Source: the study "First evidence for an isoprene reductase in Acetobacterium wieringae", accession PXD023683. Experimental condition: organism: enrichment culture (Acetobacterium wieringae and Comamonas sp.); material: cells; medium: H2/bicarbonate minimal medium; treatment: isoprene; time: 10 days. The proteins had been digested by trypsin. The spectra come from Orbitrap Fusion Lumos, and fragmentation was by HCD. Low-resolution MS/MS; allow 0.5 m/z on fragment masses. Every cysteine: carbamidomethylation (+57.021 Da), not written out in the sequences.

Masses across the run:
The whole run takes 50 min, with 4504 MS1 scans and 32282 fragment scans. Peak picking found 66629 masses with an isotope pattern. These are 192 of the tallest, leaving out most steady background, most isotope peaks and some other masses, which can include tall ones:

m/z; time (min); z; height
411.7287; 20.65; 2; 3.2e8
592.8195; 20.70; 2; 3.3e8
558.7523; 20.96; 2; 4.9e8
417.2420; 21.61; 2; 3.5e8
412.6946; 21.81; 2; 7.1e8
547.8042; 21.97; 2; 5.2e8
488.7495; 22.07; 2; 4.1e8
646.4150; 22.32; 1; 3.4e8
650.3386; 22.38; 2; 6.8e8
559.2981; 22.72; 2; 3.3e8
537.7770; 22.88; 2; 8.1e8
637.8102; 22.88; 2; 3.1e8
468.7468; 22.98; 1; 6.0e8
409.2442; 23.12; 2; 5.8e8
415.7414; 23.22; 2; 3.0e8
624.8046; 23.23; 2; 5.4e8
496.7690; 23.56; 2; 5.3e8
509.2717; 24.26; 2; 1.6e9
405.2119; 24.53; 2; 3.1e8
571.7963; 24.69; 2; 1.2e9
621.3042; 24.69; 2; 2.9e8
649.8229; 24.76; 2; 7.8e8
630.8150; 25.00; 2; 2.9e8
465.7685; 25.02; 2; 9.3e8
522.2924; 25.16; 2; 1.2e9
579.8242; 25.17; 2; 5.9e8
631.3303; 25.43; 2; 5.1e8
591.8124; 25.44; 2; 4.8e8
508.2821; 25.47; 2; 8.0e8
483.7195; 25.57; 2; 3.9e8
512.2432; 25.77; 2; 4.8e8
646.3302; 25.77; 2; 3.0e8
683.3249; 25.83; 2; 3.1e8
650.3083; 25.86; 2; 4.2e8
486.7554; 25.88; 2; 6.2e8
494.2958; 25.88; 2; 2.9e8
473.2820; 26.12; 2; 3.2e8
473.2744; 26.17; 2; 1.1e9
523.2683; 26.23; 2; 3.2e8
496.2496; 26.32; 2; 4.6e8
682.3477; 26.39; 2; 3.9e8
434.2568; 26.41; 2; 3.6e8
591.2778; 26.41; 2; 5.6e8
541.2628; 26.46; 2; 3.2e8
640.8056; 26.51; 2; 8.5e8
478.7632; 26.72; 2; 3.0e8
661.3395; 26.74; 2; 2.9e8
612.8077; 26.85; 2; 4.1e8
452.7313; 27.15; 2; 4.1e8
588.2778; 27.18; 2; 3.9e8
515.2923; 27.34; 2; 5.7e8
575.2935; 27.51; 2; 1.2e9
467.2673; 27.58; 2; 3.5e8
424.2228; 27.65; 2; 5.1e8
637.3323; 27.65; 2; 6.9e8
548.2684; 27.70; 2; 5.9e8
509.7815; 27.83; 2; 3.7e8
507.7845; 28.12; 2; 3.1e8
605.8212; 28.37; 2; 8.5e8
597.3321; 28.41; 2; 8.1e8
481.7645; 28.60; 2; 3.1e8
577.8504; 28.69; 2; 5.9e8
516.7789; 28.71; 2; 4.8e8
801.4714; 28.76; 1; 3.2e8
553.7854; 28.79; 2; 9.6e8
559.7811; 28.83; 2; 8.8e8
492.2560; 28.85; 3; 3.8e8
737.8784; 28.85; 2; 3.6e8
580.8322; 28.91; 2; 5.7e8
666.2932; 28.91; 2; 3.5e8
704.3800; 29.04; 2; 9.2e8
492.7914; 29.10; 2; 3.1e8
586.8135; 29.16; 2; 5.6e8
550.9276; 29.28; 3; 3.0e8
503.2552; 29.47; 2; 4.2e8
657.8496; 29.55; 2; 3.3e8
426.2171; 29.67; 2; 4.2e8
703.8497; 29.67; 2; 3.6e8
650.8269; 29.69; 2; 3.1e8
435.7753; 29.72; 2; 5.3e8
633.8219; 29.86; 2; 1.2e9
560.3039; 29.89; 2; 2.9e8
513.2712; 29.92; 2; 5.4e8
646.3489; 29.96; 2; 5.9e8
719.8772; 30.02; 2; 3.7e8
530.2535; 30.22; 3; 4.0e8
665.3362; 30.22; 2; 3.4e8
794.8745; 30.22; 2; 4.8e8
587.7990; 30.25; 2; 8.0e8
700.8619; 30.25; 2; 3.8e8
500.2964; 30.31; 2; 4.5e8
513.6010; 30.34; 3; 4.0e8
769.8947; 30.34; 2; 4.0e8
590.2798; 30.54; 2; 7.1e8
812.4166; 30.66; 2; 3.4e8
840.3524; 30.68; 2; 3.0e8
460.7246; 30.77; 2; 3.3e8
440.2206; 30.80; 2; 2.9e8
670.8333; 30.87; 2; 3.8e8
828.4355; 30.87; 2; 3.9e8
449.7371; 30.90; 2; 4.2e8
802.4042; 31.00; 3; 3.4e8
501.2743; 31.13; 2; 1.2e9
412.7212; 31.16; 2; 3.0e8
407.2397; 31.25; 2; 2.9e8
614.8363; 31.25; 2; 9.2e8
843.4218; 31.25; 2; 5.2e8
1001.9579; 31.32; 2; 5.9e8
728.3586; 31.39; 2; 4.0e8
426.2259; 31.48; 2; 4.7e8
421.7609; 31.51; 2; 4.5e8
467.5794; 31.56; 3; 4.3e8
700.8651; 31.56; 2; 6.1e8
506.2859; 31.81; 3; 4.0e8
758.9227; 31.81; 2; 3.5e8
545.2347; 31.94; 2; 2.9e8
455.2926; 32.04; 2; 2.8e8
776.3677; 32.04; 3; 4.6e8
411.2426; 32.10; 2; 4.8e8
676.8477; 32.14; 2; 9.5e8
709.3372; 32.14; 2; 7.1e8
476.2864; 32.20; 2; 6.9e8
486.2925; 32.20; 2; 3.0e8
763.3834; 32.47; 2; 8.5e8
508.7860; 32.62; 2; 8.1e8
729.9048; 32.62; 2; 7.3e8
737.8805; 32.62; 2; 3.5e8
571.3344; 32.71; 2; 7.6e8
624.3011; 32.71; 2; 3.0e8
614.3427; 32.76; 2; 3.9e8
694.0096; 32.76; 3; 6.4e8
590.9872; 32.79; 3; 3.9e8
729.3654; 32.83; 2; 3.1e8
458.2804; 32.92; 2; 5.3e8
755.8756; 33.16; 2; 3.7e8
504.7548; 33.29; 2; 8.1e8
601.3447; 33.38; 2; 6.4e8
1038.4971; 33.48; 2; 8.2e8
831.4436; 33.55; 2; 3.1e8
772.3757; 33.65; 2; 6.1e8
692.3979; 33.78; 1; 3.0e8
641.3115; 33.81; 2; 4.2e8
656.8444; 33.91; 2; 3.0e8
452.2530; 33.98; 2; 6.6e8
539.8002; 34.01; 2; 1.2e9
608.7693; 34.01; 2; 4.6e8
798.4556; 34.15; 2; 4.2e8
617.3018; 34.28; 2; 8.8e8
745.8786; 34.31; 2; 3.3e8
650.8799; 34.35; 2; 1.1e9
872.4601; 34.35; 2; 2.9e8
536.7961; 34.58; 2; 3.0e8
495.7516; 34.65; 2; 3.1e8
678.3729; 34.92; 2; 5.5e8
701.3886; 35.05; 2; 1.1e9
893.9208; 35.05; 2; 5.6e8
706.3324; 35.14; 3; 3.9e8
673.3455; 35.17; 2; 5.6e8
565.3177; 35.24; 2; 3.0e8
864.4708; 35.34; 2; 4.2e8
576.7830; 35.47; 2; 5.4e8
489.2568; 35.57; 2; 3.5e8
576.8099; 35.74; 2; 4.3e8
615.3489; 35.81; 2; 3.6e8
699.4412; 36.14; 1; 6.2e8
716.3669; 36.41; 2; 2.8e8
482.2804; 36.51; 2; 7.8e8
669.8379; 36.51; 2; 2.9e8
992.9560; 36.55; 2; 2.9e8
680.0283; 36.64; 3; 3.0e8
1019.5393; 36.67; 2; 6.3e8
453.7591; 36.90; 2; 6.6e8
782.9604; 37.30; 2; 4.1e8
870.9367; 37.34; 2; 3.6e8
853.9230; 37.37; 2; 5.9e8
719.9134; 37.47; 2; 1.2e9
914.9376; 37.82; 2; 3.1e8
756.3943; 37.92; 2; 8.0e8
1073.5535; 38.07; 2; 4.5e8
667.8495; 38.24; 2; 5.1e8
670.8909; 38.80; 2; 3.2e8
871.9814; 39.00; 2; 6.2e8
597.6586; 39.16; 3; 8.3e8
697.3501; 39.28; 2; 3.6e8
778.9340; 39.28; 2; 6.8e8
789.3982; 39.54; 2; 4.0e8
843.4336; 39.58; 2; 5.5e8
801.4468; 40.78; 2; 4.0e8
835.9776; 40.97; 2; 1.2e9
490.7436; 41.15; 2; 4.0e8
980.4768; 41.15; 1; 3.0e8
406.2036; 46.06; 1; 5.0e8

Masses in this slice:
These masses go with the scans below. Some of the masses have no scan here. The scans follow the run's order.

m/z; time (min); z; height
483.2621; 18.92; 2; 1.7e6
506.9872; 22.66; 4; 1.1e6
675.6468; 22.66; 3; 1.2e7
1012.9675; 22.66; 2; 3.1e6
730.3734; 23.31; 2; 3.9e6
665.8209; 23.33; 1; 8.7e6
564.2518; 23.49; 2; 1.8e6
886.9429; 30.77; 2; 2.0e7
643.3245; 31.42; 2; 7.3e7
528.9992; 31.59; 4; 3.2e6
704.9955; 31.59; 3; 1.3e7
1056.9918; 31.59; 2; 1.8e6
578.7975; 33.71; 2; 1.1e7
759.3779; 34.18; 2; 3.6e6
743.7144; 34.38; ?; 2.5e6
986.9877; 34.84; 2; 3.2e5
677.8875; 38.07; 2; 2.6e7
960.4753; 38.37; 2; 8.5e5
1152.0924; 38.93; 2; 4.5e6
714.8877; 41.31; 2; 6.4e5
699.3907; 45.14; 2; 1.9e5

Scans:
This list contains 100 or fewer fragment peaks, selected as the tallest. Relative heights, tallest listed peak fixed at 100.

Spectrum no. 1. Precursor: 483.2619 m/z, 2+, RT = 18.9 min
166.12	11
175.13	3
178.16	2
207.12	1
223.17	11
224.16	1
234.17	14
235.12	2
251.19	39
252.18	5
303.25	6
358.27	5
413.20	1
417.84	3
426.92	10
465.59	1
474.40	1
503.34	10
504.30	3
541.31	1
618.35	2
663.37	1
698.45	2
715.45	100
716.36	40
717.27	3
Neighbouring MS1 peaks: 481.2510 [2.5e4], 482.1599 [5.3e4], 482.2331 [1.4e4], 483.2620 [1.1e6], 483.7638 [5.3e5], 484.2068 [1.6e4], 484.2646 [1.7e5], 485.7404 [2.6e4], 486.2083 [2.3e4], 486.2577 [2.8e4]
Peptide call: LHPDAEKR (prob. 99%)
Identified fragments: y_6 715.45 | y_6 isotope 716.36 | b_2 251.19 | b_2-NH3 234.17 | a_2 223.17 | y_7 2+ 426.92 | y_4 503.34 | y_2 303.25 | y_6 2+ 358.27 | y_1 175.13 | y_4 isotope 504.30 | y_7-H2O 2+ 417.84 | y_6-NH3 698.45 | b_6 663.37

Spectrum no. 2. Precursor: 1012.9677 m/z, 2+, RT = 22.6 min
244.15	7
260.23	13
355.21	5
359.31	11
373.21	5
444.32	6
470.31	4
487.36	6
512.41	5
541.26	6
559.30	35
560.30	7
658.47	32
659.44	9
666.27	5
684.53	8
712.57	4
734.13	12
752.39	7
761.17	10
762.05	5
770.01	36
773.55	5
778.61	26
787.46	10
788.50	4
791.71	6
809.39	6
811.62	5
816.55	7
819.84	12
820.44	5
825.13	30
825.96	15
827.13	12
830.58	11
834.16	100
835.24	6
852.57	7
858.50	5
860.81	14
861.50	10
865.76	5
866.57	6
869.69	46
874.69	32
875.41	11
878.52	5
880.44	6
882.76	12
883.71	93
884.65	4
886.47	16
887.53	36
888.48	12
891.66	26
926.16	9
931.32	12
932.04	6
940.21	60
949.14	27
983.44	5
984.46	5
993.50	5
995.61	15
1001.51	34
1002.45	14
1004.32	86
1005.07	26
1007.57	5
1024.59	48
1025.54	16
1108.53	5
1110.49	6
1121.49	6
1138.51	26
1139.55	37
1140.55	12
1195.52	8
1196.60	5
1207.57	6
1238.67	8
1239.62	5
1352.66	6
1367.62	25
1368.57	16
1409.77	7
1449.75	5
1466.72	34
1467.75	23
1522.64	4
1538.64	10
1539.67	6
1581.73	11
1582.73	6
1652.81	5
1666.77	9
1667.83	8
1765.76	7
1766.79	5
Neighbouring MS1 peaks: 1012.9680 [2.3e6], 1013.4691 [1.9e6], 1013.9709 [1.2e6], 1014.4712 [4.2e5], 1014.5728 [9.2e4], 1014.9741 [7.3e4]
Peptide call: KDEADGGNVDHGGDGNQVIK (prob. 99%)
Identified fragments: b_17 2+ 834.16 | b_18 2+ 883.71 | parent-H2O 2+ 1004.32 | b_19 2+ or y_19-H2O 2+ 940.21 | y_10 1024.59 | y_11 1139.55 | b_16 2+ 770.01 | y_9 887.53 | b_5 559.30 | y_15 1466.72 | b_10 1001.51 | y_6 658.47 | y_19 2+ 949.14 | b_11 1138.51 | y_18 2+ 891.66 | b_14 1367.62 | y_15 isotope 1467.75 | y_10 isotope 1025.54 | b_9 886.47 | b_14 isotope 1368.57 | b_10 isotope 1002.45 | y_2 260.23 | y_15 2+ 734.13 | y_11 isotope 1140.55 | y_9 isotope 888.48 | y_16 1581.73 | y_8 830.58 | y_3 359.31 | b_8 787.46 | b_16 1538.64 | y_6 isotope 659.44 | b_17 1666.77 | y_12 1238.67 | b_14 2+ 684.53 | b_17 isotope 1667.83 | b_12 1195.52 | b_5 isotope 560.30 | b_2 244.15 | b_18 1765.76 | y_14 1409.77 | y_4 487.36 | b_16 isotope 1539.67 | y_16 isotope 1582.73 | b_5-H2O 541.26 | b_4 444.32 | b_11-NH3 1121.49 | y_13 1352.66 | y_10-NH3 1007.57 | b_18 isotope 1766.79 | y_12 isotope 1239.62 | y_17 1652.81 | y_15-NH3 1449.75 | b_10-NH3 984.46 | b_3-H2O 355.21 | y_7 773.55 | b_12 isotope 1196.60 | a_9 858.50 | b_3 373.21 | b_10-H2O 983.44 | y_4-NH3 470.31 | b_8 isotope 788.50

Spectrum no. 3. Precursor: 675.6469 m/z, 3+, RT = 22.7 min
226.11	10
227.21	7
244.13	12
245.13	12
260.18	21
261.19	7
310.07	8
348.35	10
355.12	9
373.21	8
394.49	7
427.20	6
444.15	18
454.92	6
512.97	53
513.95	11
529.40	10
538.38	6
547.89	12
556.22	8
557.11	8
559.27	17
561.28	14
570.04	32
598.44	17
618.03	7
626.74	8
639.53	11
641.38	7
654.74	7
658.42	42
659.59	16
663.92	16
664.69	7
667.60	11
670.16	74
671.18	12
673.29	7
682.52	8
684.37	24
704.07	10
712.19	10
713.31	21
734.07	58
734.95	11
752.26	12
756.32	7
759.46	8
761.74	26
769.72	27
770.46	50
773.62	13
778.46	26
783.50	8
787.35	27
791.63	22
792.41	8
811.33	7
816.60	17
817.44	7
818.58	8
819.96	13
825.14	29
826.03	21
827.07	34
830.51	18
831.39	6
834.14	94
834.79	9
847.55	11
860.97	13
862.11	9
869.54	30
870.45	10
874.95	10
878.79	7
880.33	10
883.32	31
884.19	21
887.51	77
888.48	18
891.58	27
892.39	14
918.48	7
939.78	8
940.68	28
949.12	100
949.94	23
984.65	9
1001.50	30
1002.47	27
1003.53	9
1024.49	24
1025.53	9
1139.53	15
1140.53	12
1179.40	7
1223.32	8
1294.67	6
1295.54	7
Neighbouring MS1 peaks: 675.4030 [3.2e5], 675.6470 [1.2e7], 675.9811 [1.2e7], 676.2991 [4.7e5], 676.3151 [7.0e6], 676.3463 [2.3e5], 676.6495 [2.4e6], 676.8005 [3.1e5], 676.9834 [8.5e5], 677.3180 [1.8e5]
Same neutral mass as scan 2, in a different charge state and at about the same time. The peaks in common include that scan's y_6, y_8, y_9, y_10, y_11, y_15 2+, y_18 2+ and y_19 2+.
Peptide call: KDEADGGNVDHGGDGNQVIK (prob. 99%)
Identified fragments: y_19 2+ 949.12 | b_17 2+ 834.14 | y_9 887.51 | y_15 2+ 734.07 | y_10 2+ 512.97 | y_6 658.42 | y_17 2+ 827.07 | b_11 2+ 570.04 | b_18 2+ 883.32 | b_10 1001.50 | b_8 787.35 | y_18 2+ 891.58 | y_10 1024.49 | b_14 2+ 684.37 | y_16 2+ 791.63 | y_2 260.18 | y_9 isotope 888.48 | y_8 830.51 | b_5 559.27 | b_12 2+ 598.44 | y_6 isotope 659.59 | y_11 1139.53 | b_2 244.13 | y_11 isotope 1140.53 | b_2-H2O 226.11 | y_10 isotope 1025.53 | b_13 2+ 626.74 | b_3 373.21 | y_7-NH3 756.32 | b_7 673.29 | y_6-NH3 641.38 | b_4-NH3 427.20 | y_8 isotope 831.39

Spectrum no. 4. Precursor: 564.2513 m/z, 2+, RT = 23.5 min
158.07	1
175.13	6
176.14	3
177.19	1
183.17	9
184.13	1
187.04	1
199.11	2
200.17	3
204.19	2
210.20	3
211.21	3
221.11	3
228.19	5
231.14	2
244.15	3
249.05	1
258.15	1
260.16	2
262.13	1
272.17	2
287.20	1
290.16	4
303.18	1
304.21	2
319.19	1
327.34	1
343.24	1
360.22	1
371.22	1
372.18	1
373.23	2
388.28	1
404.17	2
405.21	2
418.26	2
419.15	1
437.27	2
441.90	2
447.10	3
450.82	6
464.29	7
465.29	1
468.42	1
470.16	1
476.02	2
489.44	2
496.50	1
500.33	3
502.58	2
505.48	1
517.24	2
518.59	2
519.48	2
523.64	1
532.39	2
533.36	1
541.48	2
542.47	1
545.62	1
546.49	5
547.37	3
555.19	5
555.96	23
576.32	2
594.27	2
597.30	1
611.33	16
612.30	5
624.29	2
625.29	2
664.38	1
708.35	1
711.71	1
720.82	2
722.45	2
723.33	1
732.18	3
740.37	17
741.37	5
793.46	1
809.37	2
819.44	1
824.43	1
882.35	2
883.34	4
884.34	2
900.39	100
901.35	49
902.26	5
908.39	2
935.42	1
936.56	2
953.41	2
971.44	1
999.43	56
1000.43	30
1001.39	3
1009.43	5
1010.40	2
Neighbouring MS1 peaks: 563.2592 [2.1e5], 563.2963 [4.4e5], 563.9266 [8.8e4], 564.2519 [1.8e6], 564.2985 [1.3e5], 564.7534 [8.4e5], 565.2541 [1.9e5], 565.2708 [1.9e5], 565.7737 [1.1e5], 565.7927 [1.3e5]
Peptide call: KVCEFCER (prob. 99%)
Identified fragments: y_6 900.39 | y_7 999.43 | y_6 isotope 901.35 | y_7 isotope 1000.43 | y_5 740.37 | y_4 611.33 | y_3 464.29 | y_1 175.13 | y_6 2+ 450.82 | b_2 228.19 | y_4 isotope 612.30 | y_5 isotope 741.37 | y_6-NH3 883.34 | b_2-H2O 210.20 | a_2 200.17 | y_6-NH3 isotope 884.34 | y_2 304.21 | b_7 953.41 | y_3 isotope 465.29

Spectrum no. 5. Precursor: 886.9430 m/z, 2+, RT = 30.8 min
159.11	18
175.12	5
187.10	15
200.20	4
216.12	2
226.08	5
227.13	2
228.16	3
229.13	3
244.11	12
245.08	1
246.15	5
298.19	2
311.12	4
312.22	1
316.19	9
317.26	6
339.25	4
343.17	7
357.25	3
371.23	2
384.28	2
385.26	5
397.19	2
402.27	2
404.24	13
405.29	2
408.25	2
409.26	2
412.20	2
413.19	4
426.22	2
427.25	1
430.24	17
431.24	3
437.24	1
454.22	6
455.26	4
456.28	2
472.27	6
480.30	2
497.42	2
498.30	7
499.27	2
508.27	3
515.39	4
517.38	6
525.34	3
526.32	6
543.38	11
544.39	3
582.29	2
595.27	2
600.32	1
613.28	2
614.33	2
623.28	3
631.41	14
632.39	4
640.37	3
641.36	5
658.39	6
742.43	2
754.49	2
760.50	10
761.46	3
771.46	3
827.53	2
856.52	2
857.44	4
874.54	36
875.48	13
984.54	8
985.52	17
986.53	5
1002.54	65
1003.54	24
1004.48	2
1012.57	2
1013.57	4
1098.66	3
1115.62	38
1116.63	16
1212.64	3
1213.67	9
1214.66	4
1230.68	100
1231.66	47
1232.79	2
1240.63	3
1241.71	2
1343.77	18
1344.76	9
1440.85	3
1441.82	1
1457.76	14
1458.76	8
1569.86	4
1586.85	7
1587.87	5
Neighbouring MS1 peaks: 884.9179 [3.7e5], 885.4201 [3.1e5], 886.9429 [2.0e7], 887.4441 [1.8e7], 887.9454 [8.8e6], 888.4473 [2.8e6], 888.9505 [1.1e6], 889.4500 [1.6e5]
Peptide call: SVENIDIQNENLSAAR (prob. 99%)
Identified fragments: y_11 1230.68 | y_9 1002.54 | y_11 isotope 1231.66 | y_10 1115.62 | y_8 874.54 | y_9 isotope 1003.54 | y_12 1343.77 | a_2 159.11 | b_4 430.24 | y_9-NH3 or a_9 985.52 | y_10 isotope 1116.63 | b_2 187.10 | y_13 1457.76 | y_6 631.41 | y_8 isotope 875.48 | y_4 404.24 | b_5 543.38 | y_7 760.50 | b_3 316.19 | y_12 isotope 1344.76 | y_11-NH3 1213.67 | y_9-H2O 984.54 | y_13 isotope 1458.76 | y_14 1586.85 | b_6 658.39 | y_3 317.26 | y_5 517.38 | b_5-NH3 526.32 | b_6-NH3 641.36 | y_2 246.15 | y_14 isotope 1587.87 | y_1 175.12 | y_11-NH3 isotope 1214.66 | a_5 515.39 | y_8-NH3 857.44 | y_6 isotope 632.39 | y_14-NH3 1569.86 | b_9 1013.57 | b_4-NH3 413.19 | y_2-NH3 229.13 | y_2-H2O 228.16 | b_5 isotope 544.39 | b_5-H2O 525.34 | y_7 isotope 761.46 | y_11-H2O 1212.64 | b_4 isotope 431.24 | b_7 771.46 | y_13-NH3 1440.85 | b_6-H2O 640.37 | y_10-NH3 1098.66 | b_3-H2O 298.19 | b_4-H2O 412.20 | y_6-NH3 614.33 | b_7-NH3 754.49 | y_8-H2O 856.52 | y_4 isotope 405.29 | y_13-NH3 isotope 1441.82

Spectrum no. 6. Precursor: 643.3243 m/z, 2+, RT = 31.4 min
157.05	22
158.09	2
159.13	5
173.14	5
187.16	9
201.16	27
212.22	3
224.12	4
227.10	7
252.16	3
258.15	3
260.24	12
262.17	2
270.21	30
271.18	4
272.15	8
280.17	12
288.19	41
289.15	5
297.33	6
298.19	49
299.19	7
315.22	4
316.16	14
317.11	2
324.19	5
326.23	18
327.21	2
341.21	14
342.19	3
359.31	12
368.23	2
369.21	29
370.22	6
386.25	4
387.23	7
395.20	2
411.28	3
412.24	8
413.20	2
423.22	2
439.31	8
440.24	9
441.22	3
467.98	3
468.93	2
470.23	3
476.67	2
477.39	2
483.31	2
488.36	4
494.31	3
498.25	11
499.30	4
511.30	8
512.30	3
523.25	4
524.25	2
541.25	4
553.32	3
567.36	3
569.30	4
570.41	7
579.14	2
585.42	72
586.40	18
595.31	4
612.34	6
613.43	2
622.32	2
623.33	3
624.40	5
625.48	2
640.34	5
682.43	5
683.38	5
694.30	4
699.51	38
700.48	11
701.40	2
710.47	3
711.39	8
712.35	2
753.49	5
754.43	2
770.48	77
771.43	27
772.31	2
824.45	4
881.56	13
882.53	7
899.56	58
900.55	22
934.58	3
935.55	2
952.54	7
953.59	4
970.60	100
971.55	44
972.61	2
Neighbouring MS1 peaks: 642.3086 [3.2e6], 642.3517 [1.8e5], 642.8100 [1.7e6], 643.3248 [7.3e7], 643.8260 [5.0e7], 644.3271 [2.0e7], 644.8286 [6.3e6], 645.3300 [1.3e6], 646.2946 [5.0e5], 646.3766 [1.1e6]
Peptide call: EWAEANPEVLK (prob. 99%)
Identified fragments: y_9 970.60 | y_7 770.48 | y_5 585.42 | y_8 899.56 | b_2-H2O 298.19 | y_9 isotope 971.55 | a_2 288.19 | y_6 699.51 | b_3-H2O 369.21 | y_7 isotope 771.43 | y_8 isotope 900.55 | y_5 isotope 586.40 | y_3-H2O or y_6-H2O 2+ 341.21 | b_2 316.16 | y_8-H2O 881.56 | y_2 260.24 | y_3 359.31 | y_6 isotope 700.48 | b_4-H2O 498.25 | b_3 387.23 | y_9-H2O 952.54 | b_6-H2O 683.38 | y_6-NH3 682.43 | immonium W 159.13 | y_7-NH3 753.49 | b_4-H2O isotope 499.30 | y_4 488.36 | b_5-H2O 569.30 | y_5-H2O 567.36 | y_7-NH3 isotope 754.43

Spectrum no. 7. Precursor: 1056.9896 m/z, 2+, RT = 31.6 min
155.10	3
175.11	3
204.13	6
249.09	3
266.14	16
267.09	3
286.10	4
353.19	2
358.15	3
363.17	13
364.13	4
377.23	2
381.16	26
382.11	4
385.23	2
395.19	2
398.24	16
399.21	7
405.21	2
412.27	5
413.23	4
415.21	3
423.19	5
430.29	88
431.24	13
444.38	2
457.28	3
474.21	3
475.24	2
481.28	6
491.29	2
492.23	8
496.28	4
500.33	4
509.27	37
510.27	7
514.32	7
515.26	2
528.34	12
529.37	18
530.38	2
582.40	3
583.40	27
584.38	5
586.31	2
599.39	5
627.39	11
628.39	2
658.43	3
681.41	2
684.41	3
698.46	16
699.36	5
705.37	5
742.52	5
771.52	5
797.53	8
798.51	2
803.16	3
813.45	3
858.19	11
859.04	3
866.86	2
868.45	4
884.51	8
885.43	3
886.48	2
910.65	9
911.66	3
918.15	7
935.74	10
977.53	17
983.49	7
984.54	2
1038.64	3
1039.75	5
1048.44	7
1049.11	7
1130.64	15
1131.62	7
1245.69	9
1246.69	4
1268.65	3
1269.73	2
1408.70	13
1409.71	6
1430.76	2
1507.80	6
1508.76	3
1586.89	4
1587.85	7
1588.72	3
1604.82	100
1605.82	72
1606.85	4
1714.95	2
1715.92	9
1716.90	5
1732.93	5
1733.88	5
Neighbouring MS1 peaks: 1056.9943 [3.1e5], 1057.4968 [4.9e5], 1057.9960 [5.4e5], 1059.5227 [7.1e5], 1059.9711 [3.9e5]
Peptide call: NEHQPVYDFVADDGITHR (prob. 99%)
Identified fragments: y_14 1604.82 | y_14 isotope 1605.82 | b_4 509.27 | y_5 583.40 | b_3 381.16 | y_6 698.46 | y_10 1130.64 | y_12 1408.70 | b_3-H2O 363.17 | y_15-H2O 2+ 858.19 | y_16 2+ 935.74 | y_15-NH3 1715.92 | y_11 1245.69 | y_8 884.51 | b_4-NH3 492.23 | y_10 isotope 1131.62 | b_4 isotope 510.27 | y_12 isotope 1409.71 | a_4 481.28 | y_13 1507.80 | y_15 1732.93 | y_15 isotope 1733.88 | y_15-NH3 isotope 1716.90 | y_5 isotope 584.38 | b_6 705.37 | y_6 isotope 699.36 | y_11 isotope 1246.69 | y_14-H2O 1586.89 | b_3 isotope 382.11 | b_7 868.45 | y_7 813.45 | y_1 175.11 | y_13 isotope 1508.76 | y_8 isotope 885.43 | b_4-H2O 491.29 | y_15-H2O 1714.95 | a_3 353.19 | y_3-H2O 395.19 | y_6-NH3 681.41

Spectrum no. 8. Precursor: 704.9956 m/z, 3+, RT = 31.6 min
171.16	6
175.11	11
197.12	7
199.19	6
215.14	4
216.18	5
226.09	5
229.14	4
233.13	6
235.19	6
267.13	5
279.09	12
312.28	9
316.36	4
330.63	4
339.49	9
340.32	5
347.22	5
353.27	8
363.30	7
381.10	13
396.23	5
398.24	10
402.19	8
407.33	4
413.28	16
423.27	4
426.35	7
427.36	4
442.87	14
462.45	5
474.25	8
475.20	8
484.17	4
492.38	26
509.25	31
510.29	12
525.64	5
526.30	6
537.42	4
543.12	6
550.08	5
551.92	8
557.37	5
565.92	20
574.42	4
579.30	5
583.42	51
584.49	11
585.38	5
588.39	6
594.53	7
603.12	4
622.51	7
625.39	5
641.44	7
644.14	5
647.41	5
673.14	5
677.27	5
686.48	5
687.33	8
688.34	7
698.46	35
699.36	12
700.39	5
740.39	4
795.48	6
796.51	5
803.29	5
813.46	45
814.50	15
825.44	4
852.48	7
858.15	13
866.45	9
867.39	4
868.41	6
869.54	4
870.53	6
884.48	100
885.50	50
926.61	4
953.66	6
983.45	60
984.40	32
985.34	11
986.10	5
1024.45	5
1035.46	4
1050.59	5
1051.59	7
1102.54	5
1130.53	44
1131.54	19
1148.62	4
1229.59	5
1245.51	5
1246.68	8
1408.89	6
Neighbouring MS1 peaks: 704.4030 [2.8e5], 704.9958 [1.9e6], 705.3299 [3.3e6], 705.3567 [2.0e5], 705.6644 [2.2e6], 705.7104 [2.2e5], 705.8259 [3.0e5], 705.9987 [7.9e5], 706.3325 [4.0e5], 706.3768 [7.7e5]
Same neutral mass as scan 7, in a different charge state and at about the same time. The peaks in common include that scan's b_3, b_4, b_7, y_1, y_5, y_6, y_7 and y_8.
Peptide call: NEHQPVYDFVADDGITHR (prob. 99%)
Identified fragments: y_8 884.48 | b_8 or y_9 983.45 | y_5 583.42 | y_8 isotope 885.50 | y_7 813.46 | b_9 or y_10 1130.53 | y_6 698.46 | b_4 509.25 | y_9 2+ or b_8 2+ 492.38 | y_10 2+ or b_9 2+ 565.92 | y_3 413.28 | y_7 isotope 814.50 | y_8 2+ 442.87 | y_15-H2O 2+ 858.15 | b_3 381.10 | y_6 isotope 699.36 | b_4 isotope 510.29 | y_1 175.11 | y_5 isotope 584.49 | y_8-H2O 866.45 | y_2 312.28 | b_6-H2O 687.33 | y_4 526.30 | y_7-H2O 795.48 | b_7 868.41 | b_10 1229.59 | b_2-H2O 226.09 | y_3-NH3 396.23 | a_2 216.18 | b_7 isotope 869.54

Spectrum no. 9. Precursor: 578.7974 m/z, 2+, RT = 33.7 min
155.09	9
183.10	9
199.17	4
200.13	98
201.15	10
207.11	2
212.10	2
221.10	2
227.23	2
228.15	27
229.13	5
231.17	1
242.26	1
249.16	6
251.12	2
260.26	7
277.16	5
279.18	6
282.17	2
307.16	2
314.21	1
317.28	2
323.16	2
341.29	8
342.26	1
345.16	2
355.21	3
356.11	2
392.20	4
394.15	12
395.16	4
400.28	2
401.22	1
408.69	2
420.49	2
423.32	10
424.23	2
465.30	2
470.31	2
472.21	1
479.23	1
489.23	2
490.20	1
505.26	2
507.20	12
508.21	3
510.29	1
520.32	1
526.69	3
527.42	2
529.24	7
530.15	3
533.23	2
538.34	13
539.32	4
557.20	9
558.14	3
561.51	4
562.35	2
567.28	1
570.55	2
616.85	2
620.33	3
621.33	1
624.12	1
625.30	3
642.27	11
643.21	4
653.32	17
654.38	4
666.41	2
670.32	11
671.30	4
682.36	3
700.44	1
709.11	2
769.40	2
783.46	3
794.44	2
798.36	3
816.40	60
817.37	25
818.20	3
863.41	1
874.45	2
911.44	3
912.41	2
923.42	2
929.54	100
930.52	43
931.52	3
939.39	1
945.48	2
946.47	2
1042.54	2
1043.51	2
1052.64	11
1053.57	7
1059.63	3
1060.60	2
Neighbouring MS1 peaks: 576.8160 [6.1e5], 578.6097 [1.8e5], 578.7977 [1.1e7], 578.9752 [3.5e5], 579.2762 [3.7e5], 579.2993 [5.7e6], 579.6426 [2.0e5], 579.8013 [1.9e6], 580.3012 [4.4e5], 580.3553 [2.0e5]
Peptide call: NIIYDDYLK (prob. 99%)
Identified fragments: y_7 929.54 | a_2 200.13 | y_6 816.40 | y_7 isotope 930.52 | b_2 228.15 | y_6 isotope 817.37 | y_5 653.32 | y_4 538.34 | y_3 423.32 | b_3 341.29 | y_2 260.26 | y_4 isotope 539.32 | y_5 isotope 654.38 | y_7-H2O 911.44 | y_6-H2O 798.36 | y_7 2+ 465.30 | y_3 isotope 424.23 | y_7-H2O isotope 912.41

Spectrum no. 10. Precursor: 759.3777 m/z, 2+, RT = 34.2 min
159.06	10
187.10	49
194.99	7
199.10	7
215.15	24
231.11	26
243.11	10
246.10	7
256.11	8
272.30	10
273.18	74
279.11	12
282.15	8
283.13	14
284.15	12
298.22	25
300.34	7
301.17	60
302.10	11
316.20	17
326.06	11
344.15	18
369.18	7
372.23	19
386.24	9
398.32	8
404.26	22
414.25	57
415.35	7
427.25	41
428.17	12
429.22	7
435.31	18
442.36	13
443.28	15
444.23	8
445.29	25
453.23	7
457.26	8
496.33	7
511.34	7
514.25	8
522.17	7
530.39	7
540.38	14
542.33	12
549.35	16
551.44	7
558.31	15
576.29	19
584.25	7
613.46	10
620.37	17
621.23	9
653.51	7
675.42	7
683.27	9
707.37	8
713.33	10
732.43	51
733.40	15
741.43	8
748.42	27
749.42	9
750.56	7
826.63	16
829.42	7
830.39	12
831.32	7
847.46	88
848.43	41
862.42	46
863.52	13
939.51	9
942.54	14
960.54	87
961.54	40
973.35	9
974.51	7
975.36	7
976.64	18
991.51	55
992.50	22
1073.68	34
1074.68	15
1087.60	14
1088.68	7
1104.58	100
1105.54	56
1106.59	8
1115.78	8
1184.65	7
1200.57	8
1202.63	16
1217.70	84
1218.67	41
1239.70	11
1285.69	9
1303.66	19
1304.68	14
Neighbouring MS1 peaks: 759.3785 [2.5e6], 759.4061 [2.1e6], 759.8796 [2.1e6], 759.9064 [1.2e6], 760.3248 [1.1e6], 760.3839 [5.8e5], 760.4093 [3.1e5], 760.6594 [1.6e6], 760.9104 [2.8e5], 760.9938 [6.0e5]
Peptide call: NWILENQANRPY (prob. 99%)
Identified fragments: y_9 1104.58 | y_10 1217.70 | a_2 273.18 | b_2 301.17 | b_3 414.25 | y_9 isotope 1105.54 | y_8 991.51 | y_7 862.42 | y_10 isotope 1218.67 | y_6 748.42 | y_8 isotope 992.50 | y_3 435.31 | y_5 620.37 | y_4 549.35 | b_2-H2O 283.13 | y_9-NH3 1087.60 | y_7 isotope 863.52 | y_2 279.11 | b_10 1239.70 | immonium W 159.06 | a_3 386.24 | y_5 isotope 621.23 | y_6 isotope 749.42 | y_9-NH3 isotope 1088.68 | y_8 2+ 496.33 | b_3 isotope 415.35

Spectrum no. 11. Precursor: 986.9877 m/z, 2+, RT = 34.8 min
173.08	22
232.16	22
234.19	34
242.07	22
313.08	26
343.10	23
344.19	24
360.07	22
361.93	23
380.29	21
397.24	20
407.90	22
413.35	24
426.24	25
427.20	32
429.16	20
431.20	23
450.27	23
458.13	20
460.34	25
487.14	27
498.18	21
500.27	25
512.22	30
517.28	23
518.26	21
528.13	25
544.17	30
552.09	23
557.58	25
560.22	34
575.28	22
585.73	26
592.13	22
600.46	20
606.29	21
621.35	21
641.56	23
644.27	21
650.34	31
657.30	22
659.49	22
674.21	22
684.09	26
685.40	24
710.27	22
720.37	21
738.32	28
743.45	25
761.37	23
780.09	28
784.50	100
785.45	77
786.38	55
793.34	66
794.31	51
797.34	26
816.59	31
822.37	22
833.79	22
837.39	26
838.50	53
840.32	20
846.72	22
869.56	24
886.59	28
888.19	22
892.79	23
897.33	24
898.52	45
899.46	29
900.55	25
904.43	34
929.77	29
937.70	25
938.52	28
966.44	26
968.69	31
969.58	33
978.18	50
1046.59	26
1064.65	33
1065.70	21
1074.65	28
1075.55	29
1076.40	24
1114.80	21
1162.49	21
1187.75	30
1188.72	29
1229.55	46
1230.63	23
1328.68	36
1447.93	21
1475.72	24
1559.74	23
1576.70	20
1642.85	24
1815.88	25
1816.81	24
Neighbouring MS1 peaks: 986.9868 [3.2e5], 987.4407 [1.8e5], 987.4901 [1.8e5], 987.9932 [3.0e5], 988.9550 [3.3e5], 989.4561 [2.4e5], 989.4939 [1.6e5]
Peptide call: LRPLTMADTDDVFTYSK (prob. 55%)
Identified fragments: parent-H2O 2+ 978.18 | b_11 1229.55 | b_8 898.52 | b_12 1328.68 | y_2 234.19 | y_9 1075.55 | b_8 isotope 899.46 | b_13 1475.72 | y_9 isotope 1076.40 | b_11 isotope 1230.63 | b_14-NH3 1559.74 | y_4 498.18 | b_14 1576.70 | y_3 397.24

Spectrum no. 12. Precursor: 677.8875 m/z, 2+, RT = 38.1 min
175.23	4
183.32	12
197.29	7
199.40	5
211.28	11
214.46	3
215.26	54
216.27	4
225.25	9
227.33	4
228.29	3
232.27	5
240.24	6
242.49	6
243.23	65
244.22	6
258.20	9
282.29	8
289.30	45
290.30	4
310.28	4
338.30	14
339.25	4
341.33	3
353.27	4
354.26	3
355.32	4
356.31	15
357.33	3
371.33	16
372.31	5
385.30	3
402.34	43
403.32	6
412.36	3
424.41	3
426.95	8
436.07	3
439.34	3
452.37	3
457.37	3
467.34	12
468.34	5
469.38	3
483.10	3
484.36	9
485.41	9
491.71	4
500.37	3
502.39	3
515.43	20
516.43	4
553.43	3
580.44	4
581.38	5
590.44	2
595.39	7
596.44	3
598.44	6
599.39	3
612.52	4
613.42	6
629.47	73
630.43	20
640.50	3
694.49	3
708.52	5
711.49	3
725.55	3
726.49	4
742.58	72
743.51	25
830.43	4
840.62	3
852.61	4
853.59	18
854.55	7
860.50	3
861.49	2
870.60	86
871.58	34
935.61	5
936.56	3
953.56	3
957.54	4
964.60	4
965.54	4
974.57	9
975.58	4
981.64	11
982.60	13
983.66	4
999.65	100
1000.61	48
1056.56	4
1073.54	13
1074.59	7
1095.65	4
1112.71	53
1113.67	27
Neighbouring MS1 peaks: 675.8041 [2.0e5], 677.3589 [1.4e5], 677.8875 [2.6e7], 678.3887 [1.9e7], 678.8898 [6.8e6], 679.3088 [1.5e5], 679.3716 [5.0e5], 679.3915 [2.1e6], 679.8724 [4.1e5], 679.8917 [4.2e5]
Peptide call: ELLEQLNIIGGR (prob. 99%)
Identified fragments: y_9 999.65 | y_8 870.60 | y_6 629.47 | y_7 742.58 | b_2 243.23 | a_2 215.26 | y_10 1112.71 | y_9 isotope 1000.61 | y_3 289.30 | y_4 402.34 | y_8 isotope 871.58 | y_10 isotope 1113.67 | y_7 isotope 743.51 | y_5 515.43 | y_6 isotope 630.43 | y_8-NH3 853.59 | b_3 356.31 | b_3-H2O 338.30 | y_9-NH3 982.60 | b_4-H2O 467.34 | y_9-H2O 981.64 | b_2-H2O 225.25 | b_4 485.41 | b_5-H2O 595.39 | y_8-NH3 isotope 854.55 | y_4 isotope 403.32 | b_5 613.42 | b_6-H2O 708.52 | y_2 232.27 | b_8-H2O 935.61 | y_9-NH3 isotope 983.66 | y_1 175.23 | y_8-H2O 852.61 | b_6 726.49 | y_5 isotope 516.43 | y_4-NH3 385.30 | y_7-NH3 725.55 | b_3 isotope 357.33 | b_8 953.56 | a_4 457.37 | b_7 840.62

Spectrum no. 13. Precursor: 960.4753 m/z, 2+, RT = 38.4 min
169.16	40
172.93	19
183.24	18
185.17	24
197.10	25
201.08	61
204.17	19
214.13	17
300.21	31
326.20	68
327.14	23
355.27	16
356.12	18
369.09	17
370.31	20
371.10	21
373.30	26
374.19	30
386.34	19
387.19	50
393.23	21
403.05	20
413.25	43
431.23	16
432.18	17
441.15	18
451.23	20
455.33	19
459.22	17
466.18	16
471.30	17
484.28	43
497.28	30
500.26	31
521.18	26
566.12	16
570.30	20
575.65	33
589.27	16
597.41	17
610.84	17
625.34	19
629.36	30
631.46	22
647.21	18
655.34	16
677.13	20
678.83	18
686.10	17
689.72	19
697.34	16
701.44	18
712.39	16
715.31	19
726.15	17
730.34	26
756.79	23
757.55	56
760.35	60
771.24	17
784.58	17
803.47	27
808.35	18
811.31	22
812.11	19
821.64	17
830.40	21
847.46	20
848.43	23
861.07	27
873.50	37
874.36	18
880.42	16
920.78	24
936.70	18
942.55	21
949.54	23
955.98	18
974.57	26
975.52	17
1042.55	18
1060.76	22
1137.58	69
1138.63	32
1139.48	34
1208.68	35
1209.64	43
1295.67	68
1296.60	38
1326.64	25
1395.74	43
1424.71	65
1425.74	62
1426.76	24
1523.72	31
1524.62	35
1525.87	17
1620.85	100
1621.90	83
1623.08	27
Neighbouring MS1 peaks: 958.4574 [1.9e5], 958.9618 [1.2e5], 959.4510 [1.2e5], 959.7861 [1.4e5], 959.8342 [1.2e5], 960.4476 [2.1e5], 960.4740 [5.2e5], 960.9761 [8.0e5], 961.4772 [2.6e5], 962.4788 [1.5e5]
Peptide call: AEVPVESAYTIMELPDR (prob. 99%)
Identified fragments: y_14 1620.85 | y_14 isotope 1621.90 | y_9 1137.58 | y_11 1295.67 | y_12 1424.71 | y_12 isotope 1425.74 | b_2 201.08 | y_6 760.35 | y_3 387.19 | y_11 isotope 1296.60 | y_7 873.50 | y_10 1208.68 | y_13 isotope 1524.62 | y_9 isotope 1138.63 | b_3 300.21 | y_13 1523.72 | y_4 500.26 | y_5 629.36 | y_8 974.57 | b_6 625.34 | y_7 isotope 874.36 | a_6 597.41 | y_8 isotope 975.52 | b_7 712.39

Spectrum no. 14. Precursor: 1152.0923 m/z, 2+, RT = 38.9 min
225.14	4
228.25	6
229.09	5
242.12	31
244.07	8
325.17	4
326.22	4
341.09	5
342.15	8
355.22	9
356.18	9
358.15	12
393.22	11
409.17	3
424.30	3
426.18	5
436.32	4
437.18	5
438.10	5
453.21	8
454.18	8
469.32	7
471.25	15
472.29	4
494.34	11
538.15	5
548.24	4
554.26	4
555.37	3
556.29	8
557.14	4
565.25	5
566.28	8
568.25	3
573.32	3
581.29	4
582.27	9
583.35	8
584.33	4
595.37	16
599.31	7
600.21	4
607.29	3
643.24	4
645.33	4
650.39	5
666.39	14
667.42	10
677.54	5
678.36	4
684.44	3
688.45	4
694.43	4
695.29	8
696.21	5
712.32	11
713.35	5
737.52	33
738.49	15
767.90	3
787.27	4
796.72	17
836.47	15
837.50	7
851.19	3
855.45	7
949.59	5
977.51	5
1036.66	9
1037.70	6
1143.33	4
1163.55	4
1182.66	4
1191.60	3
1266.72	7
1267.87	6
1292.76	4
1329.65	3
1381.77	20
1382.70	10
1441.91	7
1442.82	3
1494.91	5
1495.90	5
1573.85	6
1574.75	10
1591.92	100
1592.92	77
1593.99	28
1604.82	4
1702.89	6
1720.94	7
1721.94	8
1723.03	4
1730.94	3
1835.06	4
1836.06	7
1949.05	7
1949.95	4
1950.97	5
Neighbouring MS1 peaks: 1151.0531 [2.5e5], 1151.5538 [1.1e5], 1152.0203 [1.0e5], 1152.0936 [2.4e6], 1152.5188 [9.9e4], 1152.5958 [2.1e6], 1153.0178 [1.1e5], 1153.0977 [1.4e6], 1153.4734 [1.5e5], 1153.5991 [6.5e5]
Peptide call: IQLNNEPIDDDSLVAATTFVK (prob. 99%)
Identified fragments: y_15 1591.92 | y_15 isotope 1592.92 | y_7 737.52 | b_2 242.12 | y_13 1381.77 | y_15 2+ 796.72 | y_5 595.37 | y_8 836.47 | y_7 isotope 738.49 | y_6 666.39 | b_6 712.32 | y_4 494.34 | y_3 393.22 | y_13 isotope 1382.70 | y_15-NH3 1574.75 | b_3 355.22 | y_10 1036.66 | b_5-NH3 566.28 | b_5 583.35 | y_16 isotope 1721.94 | b_6-NH3 695.29 | b_4 469.32 | y_8 isotope 837.50 | y_12 1266.72 | y_18 1949.05 | y_16 1720.94 | y_10 isotope 1037.70 | y_2-H2O 228.25 | y_15-H2O 1573.85 | y_12 isotope 1267.87 | y_16-H2O 1702.89 | y_9 949.59 | y_14 1494.91 | b_5-H2O 565.25 | y_14 isotope 1495.90 | b_6 isotope 713.35 | b_2-NH3 225.14 | y_18 isotope 1949.95 | y_17 1835.06 | b_6-H2O 694.43 | b_5 isotope 584.33 | a_6 684.44

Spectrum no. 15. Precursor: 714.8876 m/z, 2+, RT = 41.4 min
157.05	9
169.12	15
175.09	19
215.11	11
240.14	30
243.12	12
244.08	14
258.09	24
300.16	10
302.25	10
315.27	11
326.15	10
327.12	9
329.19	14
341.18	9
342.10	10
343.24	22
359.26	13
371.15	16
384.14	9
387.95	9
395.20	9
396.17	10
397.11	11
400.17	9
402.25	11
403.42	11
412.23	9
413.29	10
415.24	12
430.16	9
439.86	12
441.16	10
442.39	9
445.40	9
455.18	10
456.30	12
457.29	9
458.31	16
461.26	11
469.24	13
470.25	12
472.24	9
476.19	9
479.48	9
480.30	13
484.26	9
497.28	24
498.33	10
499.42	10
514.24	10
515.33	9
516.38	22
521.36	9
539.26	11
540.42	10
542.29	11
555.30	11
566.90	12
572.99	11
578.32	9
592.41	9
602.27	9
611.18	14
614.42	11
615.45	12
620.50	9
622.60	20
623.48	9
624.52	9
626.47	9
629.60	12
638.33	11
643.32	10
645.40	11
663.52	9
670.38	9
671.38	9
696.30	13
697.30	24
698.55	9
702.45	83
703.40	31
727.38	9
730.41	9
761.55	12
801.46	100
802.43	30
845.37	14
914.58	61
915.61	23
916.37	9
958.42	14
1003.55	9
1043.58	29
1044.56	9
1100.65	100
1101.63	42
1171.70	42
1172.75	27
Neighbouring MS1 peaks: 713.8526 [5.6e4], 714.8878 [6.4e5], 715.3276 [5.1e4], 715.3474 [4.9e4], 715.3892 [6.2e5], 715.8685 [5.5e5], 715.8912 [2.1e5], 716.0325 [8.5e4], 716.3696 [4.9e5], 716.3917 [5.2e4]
Peptide call: GSIAGEIVGEIIDR (prob. 99%)
Identified fragments: y_10 1100.65 | y_7 801.46 | y_6 702.45 | y_8 914.58 | y_10 isotope 1101.63 | y_11 1171.70 | y_6 isotope 703.40 | b_3-H2O 240.14 | y_7 isotope 802.43 | y_9 1043.58 | y_11 isotope 1172.75 | b_6-H2O 497.28 | b_3 258.09 | y_8 isotope 915.61 | y_4 516.38 | y_1 175.09 | b_4 329.19 | y_5 645.40 | b_6 515.33 | b_8 727.38 | y_9 isotope 1044.56

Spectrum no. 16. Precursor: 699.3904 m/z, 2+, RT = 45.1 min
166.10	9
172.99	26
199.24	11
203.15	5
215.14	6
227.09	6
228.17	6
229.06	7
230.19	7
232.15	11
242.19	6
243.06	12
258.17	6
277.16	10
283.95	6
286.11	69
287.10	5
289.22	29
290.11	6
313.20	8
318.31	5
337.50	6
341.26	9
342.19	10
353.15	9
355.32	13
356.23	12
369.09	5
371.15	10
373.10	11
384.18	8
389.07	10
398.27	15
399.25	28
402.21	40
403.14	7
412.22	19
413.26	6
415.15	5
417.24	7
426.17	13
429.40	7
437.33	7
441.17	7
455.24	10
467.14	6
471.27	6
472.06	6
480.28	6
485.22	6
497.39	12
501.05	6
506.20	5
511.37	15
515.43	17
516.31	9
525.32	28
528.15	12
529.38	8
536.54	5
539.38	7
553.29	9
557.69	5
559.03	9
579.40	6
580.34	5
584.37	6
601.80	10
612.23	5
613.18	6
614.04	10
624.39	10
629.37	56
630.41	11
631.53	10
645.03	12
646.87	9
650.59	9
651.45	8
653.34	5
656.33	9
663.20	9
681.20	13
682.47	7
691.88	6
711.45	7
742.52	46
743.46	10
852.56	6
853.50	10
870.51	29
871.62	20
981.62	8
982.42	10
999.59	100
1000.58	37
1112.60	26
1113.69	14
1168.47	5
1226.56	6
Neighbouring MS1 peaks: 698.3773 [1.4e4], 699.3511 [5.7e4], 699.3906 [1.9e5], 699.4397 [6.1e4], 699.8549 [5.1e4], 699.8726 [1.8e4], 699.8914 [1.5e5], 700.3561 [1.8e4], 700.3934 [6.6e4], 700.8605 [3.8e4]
Against scan 12, this peptide measures about 43.01 Da heavier. The peaks in common include scan 12's y_3, y_4, y_5, y_6, y_7, y_8, y_9 and y_10. Moved by the same mass: that scan's b_2 to 286.11, b_3 to 399.25, b_4 to 528.15, b_5 to 656.33.
Peptide call: (carb)-ELLEQLNIIGGR (prob. 90%)
Identified fragments: y_9 999.59 | b_2 286.11 | y_6 629.37 | y_7 742.52 | y_4 402.21 | y_9 isotope 1000.58 | y_8 870.51 | y_3 289.22 | b_3 399.25 | y_10 1112.60 | b_1 172.99 | y_8 isotope 871.62 | y_5 515.43 | y_10 isotope 1113.69 | b_4 528.15 | y_5-H2O 497.39 | y_6 isotope 630.41 | y_2 232.15 | y_8-NH3 853.50 | y_7 isotope 743.46 | a_3 371.15 | b_5 656.33 | y_4-H2O 384.18 | y_9-H2O 981.62 | y_4 isotope 403.14 | a_2 258.17 | y_2-NH3 215.14

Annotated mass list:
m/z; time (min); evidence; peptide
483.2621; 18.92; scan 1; LHPDAEKR
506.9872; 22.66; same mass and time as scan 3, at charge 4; KDEADGGNVDHGGDGNQVIK
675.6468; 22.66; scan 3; KDEADGGNVDHGGDGNQVIK
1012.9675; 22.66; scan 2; KDEADGGNVDHGGDGNQVIK
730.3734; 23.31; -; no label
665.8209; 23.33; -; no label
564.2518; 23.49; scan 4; KVCEFCER
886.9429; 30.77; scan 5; SVENIDIQNENLSAAR
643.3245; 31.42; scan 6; EWAEANPEVLK
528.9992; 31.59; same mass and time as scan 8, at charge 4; NEHQPVYDFVADDGITHR
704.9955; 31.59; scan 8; NEHQPVYDFVADDGITHR
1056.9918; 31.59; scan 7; NEHQPVYDFVADDGITHR
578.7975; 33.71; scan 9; NIIYDDYLK
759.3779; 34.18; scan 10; NWILENQANRPY
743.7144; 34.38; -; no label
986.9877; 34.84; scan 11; LRPLTMADTDDVFTYSK (uncertain)
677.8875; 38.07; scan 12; ELLEQLNIIGGR
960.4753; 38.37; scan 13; AEVPVESAYTIMELPDR
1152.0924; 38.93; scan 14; IQLNNEPIDDDSLVAATTFVK
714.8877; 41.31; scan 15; GSIAGEIVGEIIDR
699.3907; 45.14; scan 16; (carb)-ELLEQLNIIGGR